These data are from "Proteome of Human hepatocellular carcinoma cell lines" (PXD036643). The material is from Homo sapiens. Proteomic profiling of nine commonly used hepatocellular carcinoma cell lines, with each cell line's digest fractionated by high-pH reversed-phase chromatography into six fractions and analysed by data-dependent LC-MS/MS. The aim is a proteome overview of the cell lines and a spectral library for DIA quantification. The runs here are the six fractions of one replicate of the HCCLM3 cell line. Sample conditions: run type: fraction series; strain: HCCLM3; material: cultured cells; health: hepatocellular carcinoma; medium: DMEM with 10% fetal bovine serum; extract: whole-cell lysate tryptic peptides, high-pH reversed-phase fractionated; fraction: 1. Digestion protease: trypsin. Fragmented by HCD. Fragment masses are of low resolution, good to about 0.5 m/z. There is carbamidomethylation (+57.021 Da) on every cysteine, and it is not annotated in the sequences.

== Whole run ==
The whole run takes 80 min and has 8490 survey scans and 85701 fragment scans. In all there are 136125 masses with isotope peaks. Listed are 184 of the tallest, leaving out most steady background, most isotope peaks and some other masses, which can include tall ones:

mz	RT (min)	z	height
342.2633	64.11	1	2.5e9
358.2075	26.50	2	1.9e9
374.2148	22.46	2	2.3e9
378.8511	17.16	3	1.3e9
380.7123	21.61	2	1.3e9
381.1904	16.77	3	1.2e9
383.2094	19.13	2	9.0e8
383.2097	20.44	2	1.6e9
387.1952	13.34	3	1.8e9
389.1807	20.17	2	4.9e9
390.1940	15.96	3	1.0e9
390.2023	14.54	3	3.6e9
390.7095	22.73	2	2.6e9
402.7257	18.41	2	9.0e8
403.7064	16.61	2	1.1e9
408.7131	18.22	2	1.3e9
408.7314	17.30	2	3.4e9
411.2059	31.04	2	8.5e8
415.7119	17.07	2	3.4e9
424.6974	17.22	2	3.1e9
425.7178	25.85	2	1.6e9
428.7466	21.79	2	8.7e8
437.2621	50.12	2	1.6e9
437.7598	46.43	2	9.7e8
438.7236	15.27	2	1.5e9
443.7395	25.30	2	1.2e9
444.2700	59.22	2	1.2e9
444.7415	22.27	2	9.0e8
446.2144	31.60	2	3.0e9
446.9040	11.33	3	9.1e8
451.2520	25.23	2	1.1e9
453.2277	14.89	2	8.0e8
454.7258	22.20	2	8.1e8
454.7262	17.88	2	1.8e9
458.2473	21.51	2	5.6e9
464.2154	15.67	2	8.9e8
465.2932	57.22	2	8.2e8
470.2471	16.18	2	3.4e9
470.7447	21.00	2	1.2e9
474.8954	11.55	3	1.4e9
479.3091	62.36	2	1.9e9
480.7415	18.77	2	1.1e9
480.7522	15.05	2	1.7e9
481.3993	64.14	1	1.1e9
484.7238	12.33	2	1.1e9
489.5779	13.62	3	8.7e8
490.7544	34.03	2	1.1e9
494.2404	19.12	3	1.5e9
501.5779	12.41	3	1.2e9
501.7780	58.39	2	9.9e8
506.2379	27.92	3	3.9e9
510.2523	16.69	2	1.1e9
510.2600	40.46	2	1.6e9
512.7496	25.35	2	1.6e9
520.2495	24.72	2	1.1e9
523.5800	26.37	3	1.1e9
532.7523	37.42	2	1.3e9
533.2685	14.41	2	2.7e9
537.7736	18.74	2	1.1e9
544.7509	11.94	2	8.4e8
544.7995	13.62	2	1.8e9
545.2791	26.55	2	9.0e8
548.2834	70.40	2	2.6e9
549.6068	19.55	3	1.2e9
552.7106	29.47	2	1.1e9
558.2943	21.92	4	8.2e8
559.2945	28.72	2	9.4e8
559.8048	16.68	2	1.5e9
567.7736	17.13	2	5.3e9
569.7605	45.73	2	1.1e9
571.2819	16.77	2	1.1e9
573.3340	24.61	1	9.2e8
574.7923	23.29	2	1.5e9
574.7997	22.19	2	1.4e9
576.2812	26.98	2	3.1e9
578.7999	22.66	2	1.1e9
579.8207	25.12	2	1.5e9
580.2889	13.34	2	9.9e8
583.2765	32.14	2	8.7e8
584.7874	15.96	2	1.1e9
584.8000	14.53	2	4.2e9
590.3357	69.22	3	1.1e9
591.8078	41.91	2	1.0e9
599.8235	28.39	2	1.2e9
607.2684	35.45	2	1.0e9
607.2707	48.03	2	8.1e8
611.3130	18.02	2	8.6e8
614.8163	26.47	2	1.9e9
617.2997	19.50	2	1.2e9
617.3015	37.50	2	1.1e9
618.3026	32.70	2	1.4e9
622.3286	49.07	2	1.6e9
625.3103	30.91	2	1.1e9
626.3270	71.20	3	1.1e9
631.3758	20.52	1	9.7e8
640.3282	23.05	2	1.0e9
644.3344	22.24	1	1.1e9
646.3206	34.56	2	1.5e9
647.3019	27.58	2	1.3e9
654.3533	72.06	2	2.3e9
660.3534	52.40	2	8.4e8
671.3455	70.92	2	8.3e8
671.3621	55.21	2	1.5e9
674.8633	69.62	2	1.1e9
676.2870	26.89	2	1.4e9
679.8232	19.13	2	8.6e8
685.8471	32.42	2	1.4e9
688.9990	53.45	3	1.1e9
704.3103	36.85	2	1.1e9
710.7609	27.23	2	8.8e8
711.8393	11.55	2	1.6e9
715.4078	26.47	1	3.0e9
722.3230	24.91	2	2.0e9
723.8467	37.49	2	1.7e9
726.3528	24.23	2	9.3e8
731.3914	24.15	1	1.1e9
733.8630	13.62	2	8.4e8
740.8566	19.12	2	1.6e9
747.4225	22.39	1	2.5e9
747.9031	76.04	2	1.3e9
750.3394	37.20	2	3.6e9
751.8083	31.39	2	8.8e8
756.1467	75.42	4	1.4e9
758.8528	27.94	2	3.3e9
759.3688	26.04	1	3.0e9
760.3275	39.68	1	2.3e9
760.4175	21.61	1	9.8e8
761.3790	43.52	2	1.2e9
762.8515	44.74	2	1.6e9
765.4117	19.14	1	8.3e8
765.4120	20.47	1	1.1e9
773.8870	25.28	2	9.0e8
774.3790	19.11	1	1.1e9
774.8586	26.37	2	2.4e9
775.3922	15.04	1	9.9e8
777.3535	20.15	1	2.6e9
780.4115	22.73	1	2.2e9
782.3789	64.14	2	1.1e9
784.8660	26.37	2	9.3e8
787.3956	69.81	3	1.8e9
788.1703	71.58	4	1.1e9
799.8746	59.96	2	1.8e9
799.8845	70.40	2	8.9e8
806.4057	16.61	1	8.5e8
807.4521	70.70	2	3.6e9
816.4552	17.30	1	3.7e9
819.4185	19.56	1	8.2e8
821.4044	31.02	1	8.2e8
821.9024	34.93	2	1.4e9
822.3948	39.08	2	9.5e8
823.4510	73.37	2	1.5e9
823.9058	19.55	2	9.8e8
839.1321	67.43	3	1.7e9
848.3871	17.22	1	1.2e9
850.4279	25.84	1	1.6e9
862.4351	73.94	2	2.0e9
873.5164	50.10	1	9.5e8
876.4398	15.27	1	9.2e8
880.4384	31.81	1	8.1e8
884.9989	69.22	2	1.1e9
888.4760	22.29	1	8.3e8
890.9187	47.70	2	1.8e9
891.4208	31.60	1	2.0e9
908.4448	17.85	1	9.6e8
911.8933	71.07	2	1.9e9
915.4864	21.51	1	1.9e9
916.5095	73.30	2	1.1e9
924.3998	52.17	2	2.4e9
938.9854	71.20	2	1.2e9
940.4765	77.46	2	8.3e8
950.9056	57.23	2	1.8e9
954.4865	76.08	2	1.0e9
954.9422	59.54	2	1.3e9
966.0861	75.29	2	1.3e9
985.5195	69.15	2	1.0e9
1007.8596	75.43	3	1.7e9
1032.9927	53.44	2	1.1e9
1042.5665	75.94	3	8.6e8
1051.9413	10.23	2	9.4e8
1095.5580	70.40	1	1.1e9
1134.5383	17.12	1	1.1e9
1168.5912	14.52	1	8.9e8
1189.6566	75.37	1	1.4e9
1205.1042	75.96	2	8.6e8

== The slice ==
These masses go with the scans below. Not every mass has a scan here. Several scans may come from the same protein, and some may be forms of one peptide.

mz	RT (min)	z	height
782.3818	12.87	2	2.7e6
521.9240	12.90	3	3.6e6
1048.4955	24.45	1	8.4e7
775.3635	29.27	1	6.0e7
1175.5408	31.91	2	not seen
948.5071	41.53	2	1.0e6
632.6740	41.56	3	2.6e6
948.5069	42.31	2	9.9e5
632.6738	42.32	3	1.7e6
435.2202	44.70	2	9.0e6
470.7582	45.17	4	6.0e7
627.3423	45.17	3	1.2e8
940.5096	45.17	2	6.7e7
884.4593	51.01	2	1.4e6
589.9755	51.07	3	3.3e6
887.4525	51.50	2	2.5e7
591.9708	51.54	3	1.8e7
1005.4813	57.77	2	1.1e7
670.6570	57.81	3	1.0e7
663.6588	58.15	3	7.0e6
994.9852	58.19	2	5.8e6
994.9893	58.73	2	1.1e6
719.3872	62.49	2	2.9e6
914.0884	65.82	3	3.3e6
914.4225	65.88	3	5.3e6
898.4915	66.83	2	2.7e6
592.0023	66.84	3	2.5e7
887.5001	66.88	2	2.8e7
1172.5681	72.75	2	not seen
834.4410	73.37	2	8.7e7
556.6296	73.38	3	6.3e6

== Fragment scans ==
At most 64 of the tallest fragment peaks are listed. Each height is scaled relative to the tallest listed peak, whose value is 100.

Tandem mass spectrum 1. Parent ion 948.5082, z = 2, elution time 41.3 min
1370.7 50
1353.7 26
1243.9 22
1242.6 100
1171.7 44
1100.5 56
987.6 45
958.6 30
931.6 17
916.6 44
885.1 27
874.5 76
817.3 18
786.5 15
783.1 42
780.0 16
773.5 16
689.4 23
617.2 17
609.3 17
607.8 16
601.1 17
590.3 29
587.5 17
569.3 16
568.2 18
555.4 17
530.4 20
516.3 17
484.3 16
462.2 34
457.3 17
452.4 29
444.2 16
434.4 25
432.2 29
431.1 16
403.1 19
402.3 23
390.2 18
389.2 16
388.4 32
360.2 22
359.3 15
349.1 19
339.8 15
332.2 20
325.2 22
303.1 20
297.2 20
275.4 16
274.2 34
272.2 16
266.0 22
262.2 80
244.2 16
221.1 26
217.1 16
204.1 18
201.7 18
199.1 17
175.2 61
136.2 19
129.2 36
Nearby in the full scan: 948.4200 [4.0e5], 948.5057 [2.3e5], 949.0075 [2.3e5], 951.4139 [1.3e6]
Fragment assignments:
175.2	y1
262.2	y2
689.4	y6
817.3	y7
874.5	y8
987.6	y9
1100.5	y10
1171.7	y11
1242.6	y12
1370.7	y13
389.2	b3
244.2	y2-H2O
359.3	y3-H2O
360.2	y3-NH3
First choice: KLM[Oxidation]HQAALLGQALQDSR
Probability correct: 99%

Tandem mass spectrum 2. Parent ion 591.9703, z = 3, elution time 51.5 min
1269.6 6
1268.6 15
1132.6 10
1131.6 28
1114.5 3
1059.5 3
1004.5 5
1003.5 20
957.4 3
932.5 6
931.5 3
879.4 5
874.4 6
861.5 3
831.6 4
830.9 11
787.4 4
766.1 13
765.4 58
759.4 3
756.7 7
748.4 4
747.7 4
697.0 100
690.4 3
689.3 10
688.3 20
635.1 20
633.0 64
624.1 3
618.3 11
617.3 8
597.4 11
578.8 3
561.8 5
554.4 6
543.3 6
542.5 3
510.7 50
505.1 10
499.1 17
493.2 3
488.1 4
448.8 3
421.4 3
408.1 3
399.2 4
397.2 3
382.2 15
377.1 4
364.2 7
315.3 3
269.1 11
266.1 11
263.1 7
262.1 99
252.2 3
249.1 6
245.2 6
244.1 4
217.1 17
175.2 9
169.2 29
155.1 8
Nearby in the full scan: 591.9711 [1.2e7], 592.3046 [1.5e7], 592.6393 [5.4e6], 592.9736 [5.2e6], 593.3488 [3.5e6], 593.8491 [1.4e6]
Fragment assignments: nothing assigned
First choice: not identified

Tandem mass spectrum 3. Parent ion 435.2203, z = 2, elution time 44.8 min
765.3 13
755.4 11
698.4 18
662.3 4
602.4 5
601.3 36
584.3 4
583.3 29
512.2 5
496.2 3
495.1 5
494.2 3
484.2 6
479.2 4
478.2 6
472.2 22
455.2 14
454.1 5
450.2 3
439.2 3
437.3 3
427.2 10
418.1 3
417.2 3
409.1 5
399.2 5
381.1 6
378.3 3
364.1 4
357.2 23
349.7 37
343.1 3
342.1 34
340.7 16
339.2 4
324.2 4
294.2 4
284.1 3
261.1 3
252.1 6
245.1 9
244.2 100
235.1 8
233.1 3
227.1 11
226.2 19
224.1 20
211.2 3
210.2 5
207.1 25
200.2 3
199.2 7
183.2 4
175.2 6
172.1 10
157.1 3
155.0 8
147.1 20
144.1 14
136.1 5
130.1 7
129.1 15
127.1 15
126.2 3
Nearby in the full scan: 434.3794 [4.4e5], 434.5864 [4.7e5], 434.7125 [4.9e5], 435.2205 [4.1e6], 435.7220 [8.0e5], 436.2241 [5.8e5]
Fragment assignments:
147.1	y1
244.2	y2
357.2	y3
472.2	y4
601.3	y5
698.4	y6
349.7	y6++
755.4	y7
172.1	b2
129.1	y1-H2O
226.2	y2-H2O
339.2	y3-H2O
583.3	y5-H2O
155.0	b2-NH3
252.1	b3-NH3
381.1	b4-NH3
495.1	b5-H2O
144.1	a2
602.4	y5 isotope
First choice: NGPEDLPK
Probability correct: 99%

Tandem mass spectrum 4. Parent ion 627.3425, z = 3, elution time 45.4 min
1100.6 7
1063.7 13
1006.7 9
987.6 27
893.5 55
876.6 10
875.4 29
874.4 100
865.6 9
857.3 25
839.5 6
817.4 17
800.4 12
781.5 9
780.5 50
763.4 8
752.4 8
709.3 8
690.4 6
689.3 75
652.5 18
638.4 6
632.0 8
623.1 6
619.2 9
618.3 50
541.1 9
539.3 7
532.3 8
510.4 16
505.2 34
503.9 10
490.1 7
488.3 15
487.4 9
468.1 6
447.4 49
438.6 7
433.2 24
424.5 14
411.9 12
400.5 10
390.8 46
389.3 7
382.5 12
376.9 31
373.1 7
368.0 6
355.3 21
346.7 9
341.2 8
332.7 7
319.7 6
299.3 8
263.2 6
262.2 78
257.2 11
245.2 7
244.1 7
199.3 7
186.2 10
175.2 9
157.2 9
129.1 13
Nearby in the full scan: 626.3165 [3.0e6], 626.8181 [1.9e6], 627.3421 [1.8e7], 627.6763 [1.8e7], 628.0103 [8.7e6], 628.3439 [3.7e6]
Against scan 1, this peptide measures about 16.00 Da lighter. The peaks in common include that scan's y1, y2, y6, y7, y8, y9 and y10. Moved by the same mass: that scan's b3 to 373.1.
Fragment assignments:
175.2	y1
262.2	y2
505.2	y4
618.3	y5
689.3	y6
817.4	y7
874.4	y8
987.6	y9
1100.6	y10
373.1	b3
510.4	b4
638.4	b5
319.7	b5++
709.3	b6
780.5	b7
390.8	b7++
893.5	b8
447.4	b8++
1006.7	b9
503.9	b9++
1063.7	b10
532.3	b10++
632.0	b12++
244.1	y2-H2O
245.2	y2-NH3
488.3	y4-NH3
800.4	y7-NH3
763.4	b7-NH3
355.3	b6++ or b10+++
752.4	b14++ or a7
619.2	y5 isotope
690.4	y6 isotope
781.5	b7 isotope
875.4	y8 isotope
First choice: KLMHQAALLGQALQDSR
Probability correct: 99%

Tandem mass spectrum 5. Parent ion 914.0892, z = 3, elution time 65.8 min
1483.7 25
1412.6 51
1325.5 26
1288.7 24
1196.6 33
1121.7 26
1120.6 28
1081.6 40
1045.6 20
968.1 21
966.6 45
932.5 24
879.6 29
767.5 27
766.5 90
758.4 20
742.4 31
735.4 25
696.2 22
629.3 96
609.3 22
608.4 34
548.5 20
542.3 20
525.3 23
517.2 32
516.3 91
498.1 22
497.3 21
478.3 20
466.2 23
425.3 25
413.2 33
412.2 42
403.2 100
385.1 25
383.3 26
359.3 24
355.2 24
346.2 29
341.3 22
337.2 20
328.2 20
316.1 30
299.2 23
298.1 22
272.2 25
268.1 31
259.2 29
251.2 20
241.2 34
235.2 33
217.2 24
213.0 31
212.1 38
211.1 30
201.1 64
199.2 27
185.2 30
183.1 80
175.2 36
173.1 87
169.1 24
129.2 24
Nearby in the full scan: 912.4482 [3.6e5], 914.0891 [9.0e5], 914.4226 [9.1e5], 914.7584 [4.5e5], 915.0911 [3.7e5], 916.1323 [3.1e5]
Fragment assignments:
175.2	y1
346.2	y4
403.2	y5
516.3	y6
629.3	y7
766.5	y8
879.6	y9
966.6	y10
1081.6	y11
1196.6	y12
1325.5	y13
1412.6	y14
1483.7	y15
742.4	y15++
201.1	b2
316.1	b3
272.2	y3-NH3
328.2	y4-H2O
183.1	b2-H2O
298.1	b3-H2O
173.1	a2
517.2	y6 isotope
767.5	y8 isotope
First choice: SLDPLGSEEEAEASEDDSLHLLGGGGR
Probability correct: 99%

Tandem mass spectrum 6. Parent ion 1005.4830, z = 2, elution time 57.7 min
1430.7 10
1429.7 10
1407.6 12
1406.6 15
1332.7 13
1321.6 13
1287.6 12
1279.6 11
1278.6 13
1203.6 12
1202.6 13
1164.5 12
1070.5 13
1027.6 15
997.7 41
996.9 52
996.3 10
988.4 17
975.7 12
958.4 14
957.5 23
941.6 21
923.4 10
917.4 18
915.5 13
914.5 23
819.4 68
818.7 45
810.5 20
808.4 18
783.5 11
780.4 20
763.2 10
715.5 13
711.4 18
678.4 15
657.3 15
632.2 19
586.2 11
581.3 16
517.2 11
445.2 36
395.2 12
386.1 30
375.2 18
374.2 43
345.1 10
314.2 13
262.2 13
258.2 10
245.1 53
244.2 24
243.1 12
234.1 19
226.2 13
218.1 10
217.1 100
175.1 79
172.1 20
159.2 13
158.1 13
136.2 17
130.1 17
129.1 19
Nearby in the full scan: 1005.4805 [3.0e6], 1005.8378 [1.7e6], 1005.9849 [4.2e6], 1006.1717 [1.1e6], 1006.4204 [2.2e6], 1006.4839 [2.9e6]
Fragment assignments: nothing assigned
First choice: unknown

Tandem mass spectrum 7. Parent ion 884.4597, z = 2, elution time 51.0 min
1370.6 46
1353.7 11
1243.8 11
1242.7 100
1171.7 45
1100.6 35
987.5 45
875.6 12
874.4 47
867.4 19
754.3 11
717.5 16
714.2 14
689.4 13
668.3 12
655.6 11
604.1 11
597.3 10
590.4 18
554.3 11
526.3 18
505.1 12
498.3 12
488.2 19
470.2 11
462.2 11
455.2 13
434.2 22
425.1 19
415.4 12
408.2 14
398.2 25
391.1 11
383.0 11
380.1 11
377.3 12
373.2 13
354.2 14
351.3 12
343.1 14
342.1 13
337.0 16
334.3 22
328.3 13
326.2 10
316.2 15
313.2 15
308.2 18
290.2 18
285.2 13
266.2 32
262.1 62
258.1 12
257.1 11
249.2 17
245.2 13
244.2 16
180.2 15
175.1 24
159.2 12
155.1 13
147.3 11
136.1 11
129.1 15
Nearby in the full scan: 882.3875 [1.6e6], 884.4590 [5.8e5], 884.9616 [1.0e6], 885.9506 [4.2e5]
Relative to scan 1, the neutral mass is about 128.10 Da lighter. Shared peaks include scan 1's y2, y6, y8, y9, y10, y11, y12 and y13.
Fragment assignments:
175.1	y1
262.1	y2
377.3	y3
689.4	y6
874.4	y8
987.5	y9
1100.6	y10
1171.7	y11
1242.7	y12
1370.6	y13
398.2	b3
526.3	b4
597.3	b5
668.3	b6
244.2	y2-H2O
488.2	y4-NH3
1353.7	y13-NH3
380.1	b3-H2O
498.3	a4
1243.8	y12 isotope
First choice: LM[Oxidation]HQAALLGQALQDSR
Probability correct: 99%

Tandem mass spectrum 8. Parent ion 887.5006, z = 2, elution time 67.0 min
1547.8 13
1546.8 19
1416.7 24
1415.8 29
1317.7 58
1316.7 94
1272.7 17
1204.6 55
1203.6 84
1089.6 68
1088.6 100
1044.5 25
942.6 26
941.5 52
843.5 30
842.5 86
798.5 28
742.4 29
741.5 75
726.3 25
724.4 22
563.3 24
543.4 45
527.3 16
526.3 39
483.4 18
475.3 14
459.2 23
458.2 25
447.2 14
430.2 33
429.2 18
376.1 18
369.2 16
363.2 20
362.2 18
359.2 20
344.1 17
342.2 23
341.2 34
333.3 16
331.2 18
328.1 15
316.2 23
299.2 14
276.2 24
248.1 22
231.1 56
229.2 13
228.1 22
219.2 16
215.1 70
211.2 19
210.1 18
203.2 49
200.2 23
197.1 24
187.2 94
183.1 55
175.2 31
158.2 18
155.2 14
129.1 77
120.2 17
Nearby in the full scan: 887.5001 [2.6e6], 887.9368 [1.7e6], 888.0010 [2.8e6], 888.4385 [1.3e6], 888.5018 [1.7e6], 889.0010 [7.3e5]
Fragment assignments:
175.2	y1
276.2	y2
333.3	y3
543.4	y5
741.5	y7
842.5	y8
941.5	y9
1088.6	y10
1203.6	y11
1316.7	y12
1415.8	y13
1546.8	y14
228.1	b2
359.2	b3
458.2	b4
158.2	y1-NH3
316.2	y3-NH3
429.2	y4-NH3
526.3	y5-NH3
724.4	y7-NH3
210.1	b2-H2O
211.2	b2-NH3
341.2	b3-H2O
200.2	a2
331.2	a3
430.2	a4
527.3	y5-NH3 isotope
742.4	y7 isotope
843.5	y8 isotope
942.6	y9 isotope
1089.6	y10 isotope
1204.6	y11 isotope
1317.7	y12 isotope
1416.7	y13 isotope
1547.8	y14 isotope
First choice: KVMVLDFVTPTPLGTR
Probability correct: 99%

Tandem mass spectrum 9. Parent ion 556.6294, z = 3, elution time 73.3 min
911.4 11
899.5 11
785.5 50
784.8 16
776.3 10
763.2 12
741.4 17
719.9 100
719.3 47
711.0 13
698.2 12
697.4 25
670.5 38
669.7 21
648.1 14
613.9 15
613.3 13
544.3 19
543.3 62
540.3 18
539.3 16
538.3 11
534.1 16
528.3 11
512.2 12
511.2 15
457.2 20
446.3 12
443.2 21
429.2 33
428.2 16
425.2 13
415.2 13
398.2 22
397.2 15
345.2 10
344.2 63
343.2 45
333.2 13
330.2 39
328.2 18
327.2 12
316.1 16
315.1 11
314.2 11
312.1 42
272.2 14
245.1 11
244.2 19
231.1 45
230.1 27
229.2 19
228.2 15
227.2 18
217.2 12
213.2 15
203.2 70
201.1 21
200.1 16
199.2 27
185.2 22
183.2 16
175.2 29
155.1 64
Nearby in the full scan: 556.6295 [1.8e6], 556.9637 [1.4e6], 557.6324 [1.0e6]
Against scan 8, this peptide measures about 106.12 Da lighter. Recurring here: scan 8's y1, y3, y5 and y7.
Fragment assignments:
175.2	y1
333.2	y3
446.3	y4
543.3	y5
272.2	y5++
741.4	y7
613.3	y11++
719.3	y13++
231.1	b2
330.2	b3
443.2	b4
315.1	y3-H2O
316.1	y3-NH3
428.2	y4-H2O
429.2	y4-NH3
312.1	b3-H2O
425.2	b4-H2O
203.2	a2
415.2	a4
544.3	y5 isotope
First choice: VMVLDFVTPTPLGTR plus a sodium ion in place of a proton (+21.982 Da), site not determined
Probability correct: 90%

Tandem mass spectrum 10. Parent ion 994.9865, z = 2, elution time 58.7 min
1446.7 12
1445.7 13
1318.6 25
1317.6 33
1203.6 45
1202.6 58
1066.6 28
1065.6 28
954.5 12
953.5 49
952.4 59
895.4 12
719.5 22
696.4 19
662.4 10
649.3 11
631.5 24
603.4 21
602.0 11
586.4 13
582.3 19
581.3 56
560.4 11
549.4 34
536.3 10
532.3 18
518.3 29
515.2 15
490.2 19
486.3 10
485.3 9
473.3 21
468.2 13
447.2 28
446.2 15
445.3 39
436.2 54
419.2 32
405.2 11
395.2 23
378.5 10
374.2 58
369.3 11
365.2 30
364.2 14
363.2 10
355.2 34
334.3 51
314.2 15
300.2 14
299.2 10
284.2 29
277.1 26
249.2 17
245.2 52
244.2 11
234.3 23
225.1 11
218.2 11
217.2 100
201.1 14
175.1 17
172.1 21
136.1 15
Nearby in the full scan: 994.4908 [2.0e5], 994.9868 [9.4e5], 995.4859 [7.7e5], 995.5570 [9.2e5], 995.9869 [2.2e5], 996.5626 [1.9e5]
Fragment assignments:
175.1	y1
395.2	y3
581.3	y4
696.4	y5
953.5	y8
1203.6	y10
1317.6	y11
1445.7	y12
245.2	b2
374.2	b3
445.3	b4
217.2	a2
895.4	a8
1065.6	a10
136.1	immonium Y
446.2	b4 isotope
582.3	y4 isotope
954.5	y8 isotope
1318.6	y11 isotope
1446.7	y12 isotope
First choice: MIEAVQNHIGSLN[Deamidated]WGYR
Probability correct: 55%
Could also be: MIEAVQN[Deamidated]HIGSLNWGYR 40%
Same sequence; the site is what is uncertain.

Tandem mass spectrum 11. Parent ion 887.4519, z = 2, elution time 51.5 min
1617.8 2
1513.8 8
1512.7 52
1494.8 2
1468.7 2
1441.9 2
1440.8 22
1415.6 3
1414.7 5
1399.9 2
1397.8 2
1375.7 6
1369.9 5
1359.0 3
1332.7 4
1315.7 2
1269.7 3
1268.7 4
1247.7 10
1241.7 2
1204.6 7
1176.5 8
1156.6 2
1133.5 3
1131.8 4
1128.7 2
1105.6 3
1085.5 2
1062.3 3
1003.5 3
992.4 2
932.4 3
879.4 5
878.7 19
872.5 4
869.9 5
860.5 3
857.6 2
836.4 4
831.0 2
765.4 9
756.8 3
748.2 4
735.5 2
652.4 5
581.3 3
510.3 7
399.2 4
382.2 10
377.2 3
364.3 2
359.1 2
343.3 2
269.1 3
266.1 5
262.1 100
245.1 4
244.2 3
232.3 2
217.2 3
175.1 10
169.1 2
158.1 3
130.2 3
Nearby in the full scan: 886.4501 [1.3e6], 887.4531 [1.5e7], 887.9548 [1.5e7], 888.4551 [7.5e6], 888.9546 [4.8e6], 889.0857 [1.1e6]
Fragment assignments: nothing assigned
First choice: unassigned

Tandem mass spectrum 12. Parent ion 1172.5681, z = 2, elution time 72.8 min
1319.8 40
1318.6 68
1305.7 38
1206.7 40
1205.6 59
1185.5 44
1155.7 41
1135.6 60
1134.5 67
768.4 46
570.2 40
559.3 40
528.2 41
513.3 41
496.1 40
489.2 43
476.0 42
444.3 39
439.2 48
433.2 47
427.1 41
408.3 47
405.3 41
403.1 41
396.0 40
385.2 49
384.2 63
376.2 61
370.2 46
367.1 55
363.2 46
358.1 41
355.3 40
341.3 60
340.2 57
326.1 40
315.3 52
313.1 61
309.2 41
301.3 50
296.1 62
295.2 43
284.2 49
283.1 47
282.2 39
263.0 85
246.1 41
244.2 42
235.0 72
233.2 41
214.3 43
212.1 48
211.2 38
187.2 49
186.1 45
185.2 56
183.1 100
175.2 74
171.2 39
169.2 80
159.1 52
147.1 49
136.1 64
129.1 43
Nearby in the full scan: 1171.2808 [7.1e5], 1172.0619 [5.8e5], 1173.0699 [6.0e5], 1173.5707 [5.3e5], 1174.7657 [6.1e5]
Fragment assignments:
175.2	y1
1134.5	y10
1205.6	y11
1318.6	y12
263.0	b2
376.2	b3
489.2	b4
235.0	a2
136.1	immonium Y
1135.6	y10 isotope
1206.7	y11 isotope
First choice: MMILYCTLLASAQSEAEKER
Probability correct: 90%

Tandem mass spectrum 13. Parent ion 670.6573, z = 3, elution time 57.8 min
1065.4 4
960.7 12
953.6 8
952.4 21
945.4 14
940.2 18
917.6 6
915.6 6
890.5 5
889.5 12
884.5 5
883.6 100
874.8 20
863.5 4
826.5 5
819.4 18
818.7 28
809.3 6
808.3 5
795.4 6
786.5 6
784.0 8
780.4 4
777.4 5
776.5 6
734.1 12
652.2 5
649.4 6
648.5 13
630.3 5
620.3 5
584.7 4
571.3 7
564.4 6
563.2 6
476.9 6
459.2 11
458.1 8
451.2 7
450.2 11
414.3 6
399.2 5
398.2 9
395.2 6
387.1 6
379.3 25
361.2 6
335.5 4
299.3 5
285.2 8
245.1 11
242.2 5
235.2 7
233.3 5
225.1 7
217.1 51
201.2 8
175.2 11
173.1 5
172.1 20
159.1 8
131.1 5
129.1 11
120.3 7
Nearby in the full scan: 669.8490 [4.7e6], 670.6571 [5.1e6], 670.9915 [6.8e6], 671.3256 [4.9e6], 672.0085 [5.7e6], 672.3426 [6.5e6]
Fragment assignments: nothing assigned
First choice: no peptide assigned

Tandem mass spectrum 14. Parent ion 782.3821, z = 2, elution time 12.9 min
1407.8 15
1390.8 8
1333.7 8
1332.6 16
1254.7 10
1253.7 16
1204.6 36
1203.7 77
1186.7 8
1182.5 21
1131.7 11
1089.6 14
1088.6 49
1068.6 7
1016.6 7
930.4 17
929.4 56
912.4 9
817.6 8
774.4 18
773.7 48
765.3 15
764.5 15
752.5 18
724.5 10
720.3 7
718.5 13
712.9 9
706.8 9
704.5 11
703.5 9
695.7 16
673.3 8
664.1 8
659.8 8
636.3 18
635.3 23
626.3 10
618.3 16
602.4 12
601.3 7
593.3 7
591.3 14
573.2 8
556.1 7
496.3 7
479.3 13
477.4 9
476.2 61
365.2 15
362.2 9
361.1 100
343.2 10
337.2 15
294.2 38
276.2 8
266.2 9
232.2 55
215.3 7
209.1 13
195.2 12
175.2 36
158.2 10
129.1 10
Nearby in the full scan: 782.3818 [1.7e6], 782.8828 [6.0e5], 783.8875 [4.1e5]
Fragment assignments:
175.2	y1
232.2	y2
361.1	y3
476.2	y4
591.3	y5
929.4	y8
1407.8	y12
704.5	y12++
294.2	b3
365.2	b4
479.3	b5
635.3	b6
1088.6	b10
1203.7	b11
602.4	b11++
1332.6	b12
158.2	y1-NH3
215.3	y2-NH3
343.2	y3-H2O
573.2	y5-H2O
912.4	y8-NH3
1068.6	y9-NH3
1182.5	y10-NH3
1390.8	y12-NH3
276.2	b3-H2O
618.3	b6-NH3
1186.7	b11-NH3
593.3	b11-H2O++
129.1	a2
266.2	a3
337.2	a4
817.6	a8
773.7	prec-H2O++
362.2	y3 isotope
477.4	y4 isotope
930.4	y8 isotope
1089.6	b10 isotope
1204.6	b11 isotope
1333.7	b12 isotope
First choice: VGHANRPLQDDEGR
Probability correct: 99%

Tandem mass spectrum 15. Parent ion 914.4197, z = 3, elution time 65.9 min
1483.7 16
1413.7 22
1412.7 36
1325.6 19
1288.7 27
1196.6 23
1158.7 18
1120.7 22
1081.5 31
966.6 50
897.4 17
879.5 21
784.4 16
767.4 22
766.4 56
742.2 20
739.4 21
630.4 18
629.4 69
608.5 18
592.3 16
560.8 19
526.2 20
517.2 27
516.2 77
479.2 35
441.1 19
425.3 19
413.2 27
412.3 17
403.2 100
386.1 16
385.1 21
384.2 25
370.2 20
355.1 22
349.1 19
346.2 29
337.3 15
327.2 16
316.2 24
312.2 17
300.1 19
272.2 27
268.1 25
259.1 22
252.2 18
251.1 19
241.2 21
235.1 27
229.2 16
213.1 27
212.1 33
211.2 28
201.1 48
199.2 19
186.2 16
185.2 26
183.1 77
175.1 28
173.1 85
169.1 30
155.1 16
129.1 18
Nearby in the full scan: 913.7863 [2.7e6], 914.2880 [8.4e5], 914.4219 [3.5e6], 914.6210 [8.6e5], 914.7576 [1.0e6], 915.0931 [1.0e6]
Fragment assignments:
175.1	y1
346.2	y4
403.2	y5
516.2	y6
629.4	y7
766.4	y8
879.5	y9
966.6	y10
1081.5	y11
1196.6	y12
1325.6	y13
1412.7	y14
1483.7	y15
742.2	y15++
201.1	b2
316.2	b3
413.2	b4
526.2	b5
272.2	y3-NH3
183.1	b2-H2O
173.1	a2
517.2	y6 isotope
630.4	y7 isotope
767.4	y8 isotope
1413.7	y14 isotope
First choice: SLDPLGSEEEAEASEDDSLHLLGGGGR via the M+1 peak
Probability correct: 99%

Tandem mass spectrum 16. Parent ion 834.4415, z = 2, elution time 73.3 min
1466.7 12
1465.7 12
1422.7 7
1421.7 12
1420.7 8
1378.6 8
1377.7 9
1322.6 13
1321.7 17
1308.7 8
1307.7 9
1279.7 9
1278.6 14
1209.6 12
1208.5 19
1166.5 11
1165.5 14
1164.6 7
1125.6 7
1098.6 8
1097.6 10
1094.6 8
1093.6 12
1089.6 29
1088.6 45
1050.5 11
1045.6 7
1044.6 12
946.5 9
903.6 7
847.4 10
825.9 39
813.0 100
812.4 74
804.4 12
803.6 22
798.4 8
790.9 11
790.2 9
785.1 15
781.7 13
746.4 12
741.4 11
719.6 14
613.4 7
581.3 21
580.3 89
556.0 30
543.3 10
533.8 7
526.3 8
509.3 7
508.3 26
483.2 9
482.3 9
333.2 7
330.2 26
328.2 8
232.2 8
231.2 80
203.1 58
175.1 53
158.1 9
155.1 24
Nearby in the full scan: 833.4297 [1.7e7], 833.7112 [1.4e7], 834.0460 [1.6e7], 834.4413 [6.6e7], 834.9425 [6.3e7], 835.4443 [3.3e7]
Same neutral mass as scan 9, at another charge and at about the same time. Shared peaks include that scan's b2, b3, y1, y3, y5, y7, y11++ and y13++.
Fragment assignments:
175.1	y1
333.2	y3
543.3	y5
741.4	y7
1088.6	y10
613.4	y11++
719.6	y13++
785.1	y14++
231.2	b2
330.2	b3
580.3	b5
1125.6	b10
158.1	y1-NH3
526.3	y5-NH3
1208.5	y11-NH3
1321.7	y12-NH3
1420.7	y13-NH3
203.1	a2
798.4	a7
1097.6	a10
1307.7	a12
825.9	prec-H2O++
581.3	b5 isotope
1089.6	y10 isotope
1209.6	y11-NH3 isotope
1322.6	y12-NH3 isotope
First choice: VMVLDFVTPTPLGTR with a sodium ion in place of a proton (+21.982 Da) (unlocalised)
Probability correct: 90%

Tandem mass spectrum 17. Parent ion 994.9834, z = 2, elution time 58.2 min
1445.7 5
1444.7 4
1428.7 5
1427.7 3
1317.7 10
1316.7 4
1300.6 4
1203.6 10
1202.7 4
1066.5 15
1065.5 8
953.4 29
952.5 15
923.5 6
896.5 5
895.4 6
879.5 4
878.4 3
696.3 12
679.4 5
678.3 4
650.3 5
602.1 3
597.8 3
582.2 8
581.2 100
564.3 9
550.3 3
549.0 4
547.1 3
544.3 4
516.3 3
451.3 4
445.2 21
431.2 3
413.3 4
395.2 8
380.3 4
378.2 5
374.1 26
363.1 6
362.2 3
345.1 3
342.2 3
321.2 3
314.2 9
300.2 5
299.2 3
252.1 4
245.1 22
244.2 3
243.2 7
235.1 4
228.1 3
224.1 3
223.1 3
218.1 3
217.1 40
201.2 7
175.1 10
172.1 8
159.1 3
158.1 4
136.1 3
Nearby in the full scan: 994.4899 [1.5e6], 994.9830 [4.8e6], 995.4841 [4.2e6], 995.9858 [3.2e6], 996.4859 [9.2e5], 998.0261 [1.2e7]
Fragment assignments:
175.1	y1
395.2	y3
581.2	y4
696.3	y5
953.4	y8
1066.5	y9
1203.6	y10
1317.7	y11
1445.7	y12
245.1	b2
374.1	b3
445.2	b4
544.3	b5
923.5	b8
158.1	y1-NH3
321.2	y2-NH3
378.2	y3-NH3
564.3	y4-NH3
678.3	y5-H2O
679.4	y5-NH3
878.4	y7-H2O
879.5	y7-NH3
1300.6	y11-NH3
1427.7	y12-H2O
1428.7	y12-NH3
228.1	b2-NH3
217.1	a2
516.3	a5
895.4	a8
1065.5	a10
136.1	immonium Y
582.2	y4 isotope
First choice: MIEAVQNHIGSLN[Deamidated]WGYR
Probability correct: 98%

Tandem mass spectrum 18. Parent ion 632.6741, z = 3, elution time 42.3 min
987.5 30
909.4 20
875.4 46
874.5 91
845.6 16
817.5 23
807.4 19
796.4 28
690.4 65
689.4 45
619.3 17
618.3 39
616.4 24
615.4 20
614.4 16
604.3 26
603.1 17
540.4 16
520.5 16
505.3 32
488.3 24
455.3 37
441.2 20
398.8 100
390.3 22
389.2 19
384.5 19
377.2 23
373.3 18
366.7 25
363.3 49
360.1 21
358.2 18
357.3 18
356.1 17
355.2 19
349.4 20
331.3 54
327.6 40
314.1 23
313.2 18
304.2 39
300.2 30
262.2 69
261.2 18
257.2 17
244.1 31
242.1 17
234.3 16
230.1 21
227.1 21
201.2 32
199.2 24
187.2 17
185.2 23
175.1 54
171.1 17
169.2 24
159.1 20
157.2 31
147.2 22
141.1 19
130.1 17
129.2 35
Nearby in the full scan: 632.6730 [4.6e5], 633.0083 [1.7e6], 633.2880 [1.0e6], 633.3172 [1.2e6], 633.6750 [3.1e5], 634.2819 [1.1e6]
The same neutral mass as scan 1, at another charge. The peaks in common include scan 1's b3, y1, y2, y6, y7, y8 and y9.
Fragment assignments:
175.1	y1
262.2	y2
377.2	y3
505.3	y4
618.3	y5
689.4	y6
817.5	y7
874.5	y8
987.5	y9
242.1	b2
389.2	b3
327.6	b5++
363.3	b6++
796.4	b7
398.8	b7++
909.4	b8
455.3	b8++
304.2	b8+++
540.4	b10++
604.3	b11++
157.2	y1-H2O
488.3	y4-NH3
619.3	y5 isotope
875.4	y8 isotope
First choice: KLM[Oxidation]HQAALLGQALQDSR
Probability correct: 98%

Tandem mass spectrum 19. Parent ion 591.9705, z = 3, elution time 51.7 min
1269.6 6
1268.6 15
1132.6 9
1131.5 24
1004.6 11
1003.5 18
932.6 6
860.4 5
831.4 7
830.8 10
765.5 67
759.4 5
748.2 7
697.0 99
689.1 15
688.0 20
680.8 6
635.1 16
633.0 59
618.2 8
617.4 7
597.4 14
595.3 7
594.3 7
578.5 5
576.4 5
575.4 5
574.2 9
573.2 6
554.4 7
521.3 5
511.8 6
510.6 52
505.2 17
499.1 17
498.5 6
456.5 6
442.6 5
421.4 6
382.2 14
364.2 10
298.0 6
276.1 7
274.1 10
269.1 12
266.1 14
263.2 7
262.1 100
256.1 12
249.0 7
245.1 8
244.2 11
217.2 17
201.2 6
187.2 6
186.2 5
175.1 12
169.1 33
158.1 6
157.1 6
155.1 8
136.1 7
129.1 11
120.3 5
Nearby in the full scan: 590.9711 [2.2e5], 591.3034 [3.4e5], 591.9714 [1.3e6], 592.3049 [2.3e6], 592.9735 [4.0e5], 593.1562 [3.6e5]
Fragment assignments: nothing assigned
First choice: not identified

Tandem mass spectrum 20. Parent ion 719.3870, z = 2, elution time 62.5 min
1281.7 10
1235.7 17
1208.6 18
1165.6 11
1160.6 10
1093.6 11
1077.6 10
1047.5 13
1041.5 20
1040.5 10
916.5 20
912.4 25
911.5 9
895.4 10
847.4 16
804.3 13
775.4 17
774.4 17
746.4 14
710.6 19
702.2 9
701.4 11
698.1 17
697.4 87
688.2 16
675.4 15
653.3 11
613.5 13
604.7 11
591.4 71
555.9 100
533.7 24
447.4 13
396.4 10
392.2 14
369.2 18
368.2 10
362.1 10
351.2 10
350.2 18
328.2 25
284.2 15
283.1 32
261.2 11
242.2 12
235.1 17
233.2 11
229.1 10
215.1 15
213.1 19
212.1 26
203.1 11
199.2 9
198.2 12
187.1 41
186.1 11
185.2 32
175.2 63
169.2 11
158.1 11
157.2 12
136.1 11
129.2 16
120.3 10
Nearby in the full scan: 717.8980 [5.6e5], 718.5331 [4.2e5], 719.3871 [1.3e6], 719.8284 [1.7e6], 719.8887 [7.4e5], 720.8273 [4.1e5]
Fragment assignments:
175.2	y1
613.5	y11++
350.2	b3
697.4	b6
895.4	b8
157.2	y1-H2O
1208.6	y11-NH3
185.2	a2
710.6	prec-H2O++
120.3	immonium F
First choice: VLDFVTPTPLGTR with a sodium ion in place of a proton (+21.982 Da) (unlocalised)
Probability correct: 15%
Could also be: QTALKAAQQHWR 15%
The evidence is split between these peptides.

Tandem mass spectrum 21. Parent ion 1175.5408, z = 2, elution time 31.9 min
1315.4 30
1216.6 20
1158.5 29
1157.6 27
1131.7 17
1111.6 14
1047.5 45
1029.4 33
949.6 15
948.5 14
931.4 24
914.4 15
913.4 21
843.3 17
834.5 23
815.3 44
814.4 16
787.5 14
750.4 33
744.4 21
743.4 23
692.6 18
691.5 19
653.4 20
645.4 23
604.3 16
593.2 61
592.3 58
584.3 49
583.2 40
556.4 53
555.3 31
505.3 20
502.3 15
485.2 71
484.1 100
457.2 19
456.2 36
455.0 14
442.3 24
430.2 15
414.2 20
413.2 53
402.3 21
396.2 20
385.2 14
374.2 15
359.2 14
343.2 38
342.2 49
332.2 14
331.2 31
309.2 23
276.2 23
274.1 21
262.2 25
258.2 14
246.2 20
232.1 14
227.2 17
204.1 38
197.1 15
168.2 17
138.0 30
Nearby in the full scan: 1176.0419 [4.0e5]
Fragment assignments:
246.2	y2
442.3	y4
556.4	y5
653.4	y6
750.4	y7
948.5	y9
843.3	b8
1216.6	b11
1315.4	b12
834.5	y8-NH3
815.3	a8
First choice: SNSQSDSHDEEVSPTPPNPVVK
Probability correct: 90%

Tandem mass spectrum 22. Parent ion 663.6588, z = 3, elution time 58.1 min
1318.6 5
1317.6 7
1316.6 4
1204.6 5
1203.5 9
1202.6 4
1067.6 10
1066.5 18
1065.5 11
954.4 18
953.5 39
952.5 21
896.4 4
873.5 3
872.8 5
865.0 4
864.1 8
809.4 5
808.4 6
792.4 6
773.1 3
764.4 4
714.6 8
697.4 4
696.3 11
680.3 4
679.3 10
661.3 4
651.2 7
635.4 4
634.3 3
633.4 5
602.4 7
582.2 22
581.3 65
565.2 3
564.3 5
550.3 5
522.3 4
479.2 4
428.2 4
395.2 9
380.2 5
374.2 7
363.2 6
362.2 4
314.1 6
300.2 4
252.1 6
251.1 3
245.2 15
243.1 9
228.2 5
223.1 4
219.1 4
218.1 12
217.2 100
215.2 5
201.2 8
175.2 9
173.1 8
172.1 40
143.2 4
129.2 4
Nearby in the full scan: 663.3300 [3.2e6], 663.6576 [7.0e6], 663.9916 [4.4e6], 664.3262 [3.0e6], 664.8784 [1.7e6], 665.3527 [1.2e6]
Same neutral mass as scan 17, in a different charge state and at about the same time. Recurring here: that scan's y1, y3, y4, y5, y8, y9, y10 and y11.
Fragment assignments:
175.2	y1
395.2	y3
581.3	y4
696.3	y5
896.4	y7
953.5	y8
1066.5	y9
1203.5	y10
602.4	y10++
1317.6	y11
773.1	y13++
808.4	y14++
245.2	b2
374.2	b3
564.3	y4-NH3
679.3	y5-NH3
792.4	y6-NH3
714.6	y12-H2O++
217.2	a2
1065.5	a10
582.2	y4 isotope
680.3	y5-NH3 isotope
697.4	y5 isotope
954.4	y8 isotope
1067.6	y9 isotope
1204.6	y10 isotope
1318.6	y11 isotope
First choice: MIEAVQNHIGSLN[Deamidated]WGYR
Probability correct: 90%

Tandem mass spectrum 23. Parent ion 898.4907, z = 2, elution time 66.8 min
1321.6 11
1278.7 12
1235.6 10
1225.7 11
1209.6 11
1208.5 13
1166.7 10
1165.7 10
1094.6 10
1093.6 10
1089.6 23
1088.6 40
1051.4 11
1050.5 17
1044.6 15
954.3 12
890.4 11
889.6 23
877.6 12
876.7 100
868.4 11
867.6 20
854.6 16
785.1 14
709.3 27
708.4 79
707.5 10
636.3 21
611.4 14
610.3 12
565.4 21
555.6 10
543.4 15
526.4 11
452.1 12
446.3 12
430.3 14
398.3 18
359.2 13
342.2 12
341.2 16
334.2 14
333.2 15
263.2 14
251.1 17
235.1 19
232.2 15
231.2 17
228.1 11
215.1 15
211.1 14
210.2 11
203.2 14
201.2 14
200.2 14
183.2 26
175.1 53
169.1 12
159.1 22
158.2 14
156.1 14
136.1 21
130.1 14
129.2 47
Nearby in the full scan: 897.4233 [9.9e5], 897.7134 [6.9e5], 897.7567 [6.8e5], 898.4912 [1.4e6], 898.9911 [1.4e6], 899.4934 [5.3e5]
Against scan 8, this peptide measures about 21.98 Da heavier. Shared peaks include that scan's b2, b3, y1, y3, y5 and y10. Moved by the same mass: that scan's y11 to 1225.7.
Fragment assignments:
175.1	y1
333.2	y3
446.3	y4
543.4	y5
1088.6	y10
1225.7	y11
785.1	y14++
228.1	b2
359.2	b3
708.4	b6
954.3	b8
158.2	y1-NH3
1321.6	y12-NH3
210.2	b2-H2O
211.1	b2-NH3
341.2	b3-H2O
1235.6	b11-H2O
200.2	a2
430.3	a4
889.6	prec-H2O++
709.3	b6 isotope
1089.6	y10 isotope
First choice: KVMVLDFVTPTPLGTR with a sodium ion in place of a proton (+21.982 Da) (unlocalised)
Probability correct: 90%

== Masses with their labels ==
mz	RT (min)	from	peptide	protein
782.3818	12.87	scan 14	VGHANRPLQDDEGR	SNRNP200
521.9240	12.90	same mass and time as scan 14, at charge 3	VGHANRPLQDDEGR	SNRNP200
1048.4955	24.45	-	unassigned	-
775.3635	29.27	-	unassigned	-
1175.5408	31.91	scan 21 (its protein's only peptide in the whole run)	SNSQSDSHDEEVSPTPPNPVVK	PRKAR1B (rests on one peptide)
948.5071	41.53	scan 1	KLM[Oxidation]HQAALLGQALQDSR	TXNRD1
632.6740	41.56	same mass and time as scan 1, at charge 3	KLM[Oxidation]HQAALLGQALQDSR	TXNRD1
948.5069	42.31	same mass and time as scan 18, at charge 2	KLM[Oxidation]HQAALLGQALQDSR	TXNRD1
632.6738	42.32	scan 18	KLM[Oxidation]HQAALLGQALQDSR	TXNRD1
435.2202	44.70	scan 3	NGPEDLPK	TXNRD1
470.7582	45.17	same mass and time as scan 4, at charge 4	KLMHQAALLGQALQDSR	TXNRD1
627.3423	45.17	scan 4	KLMHQAALLGQALQDSR	TXNRD1
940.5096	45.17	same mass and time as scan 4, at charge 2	KLMHQAALLGQALQDSR	TXNRD1
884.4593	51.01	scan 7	LM[Oxidation]HQAALLGQALQDSR	TXNRD1
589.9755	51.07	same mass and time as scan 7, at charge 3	LM[Oxidation]HQAALLGQALQDSR	TXNRD1
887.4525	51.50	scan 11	unassigned	-
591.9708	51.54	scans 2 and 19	unassigned	-
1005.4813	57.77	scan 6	unassigned	-
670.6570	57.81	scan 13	unassigned	-
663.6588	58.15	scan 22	MIEAVQNHIGSLN[Deamidated]WGYR	TXNRD1
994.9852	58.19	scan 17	MIEAVQNHIGSLN[Deamidated]WGYR	TXNRD1
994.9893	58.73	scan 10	MIEAVQNHIGSLN[Deamidated]WGYR (site uncertain)	TXNRD1
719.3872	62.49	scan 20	VLDFVTPTPLGTR plus a sodium ion in place of a proton (+21.982 Da), site not determined (only a guess)	TXNRD1, if the peptide is right
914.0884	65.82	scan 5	SLDPLGSEEEAEASEDDSLHLLGGGGR	PWP2
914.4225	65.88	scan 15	SLDPLGSEEEAEASEDDSLHLLGGGGR via the M+1 peak	PWP2
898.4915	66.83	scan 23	KVMVLDFVTPTPLGTR with a sodium ion in place of a proton (+21.982 Da) (unlocalised)	TXNRD1
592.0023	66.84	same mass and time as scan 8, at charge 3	KVMVLDFVTPTPLGTR	TXNRD1
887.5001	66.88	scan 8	KVMVLDFVTPTPLGTR	TXNRD1
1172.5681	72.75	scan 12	MMILYCTLLASAQSEAEKER	SNRNP200
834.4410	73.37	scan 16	VMVLDFVTPTPLGTR, carrying a sodium ion in place of a proton (+21.982 Da) at an undetermined site	TXNRD1
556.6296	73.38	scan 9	VMVLDFVTPTPLGTR, carrying a sodium ion in place of a proton (+21.982 Da) at an undetermined site	TXNRD1

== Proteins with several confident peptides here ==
- Scans 1, 3, 4, 7, 8, 9, 10, 16, 17, 18, 22 and 23: 6 peptides of Thioredoxin reductase 1, cytoplasmic (TXNRD1, Q16881). These scans cover residues 152-159, 187-202, 218-234 and 251-267 of its 649 residues. Scan 20 may belong here too.
- Scans 12 and 14: 2 peptides of U5 small nuclear ribonucleoprotein 200 kDa helicase (SNRNP200, O75643). These scans cover residues 326-345 and 1688-1701 of its 2136 residues.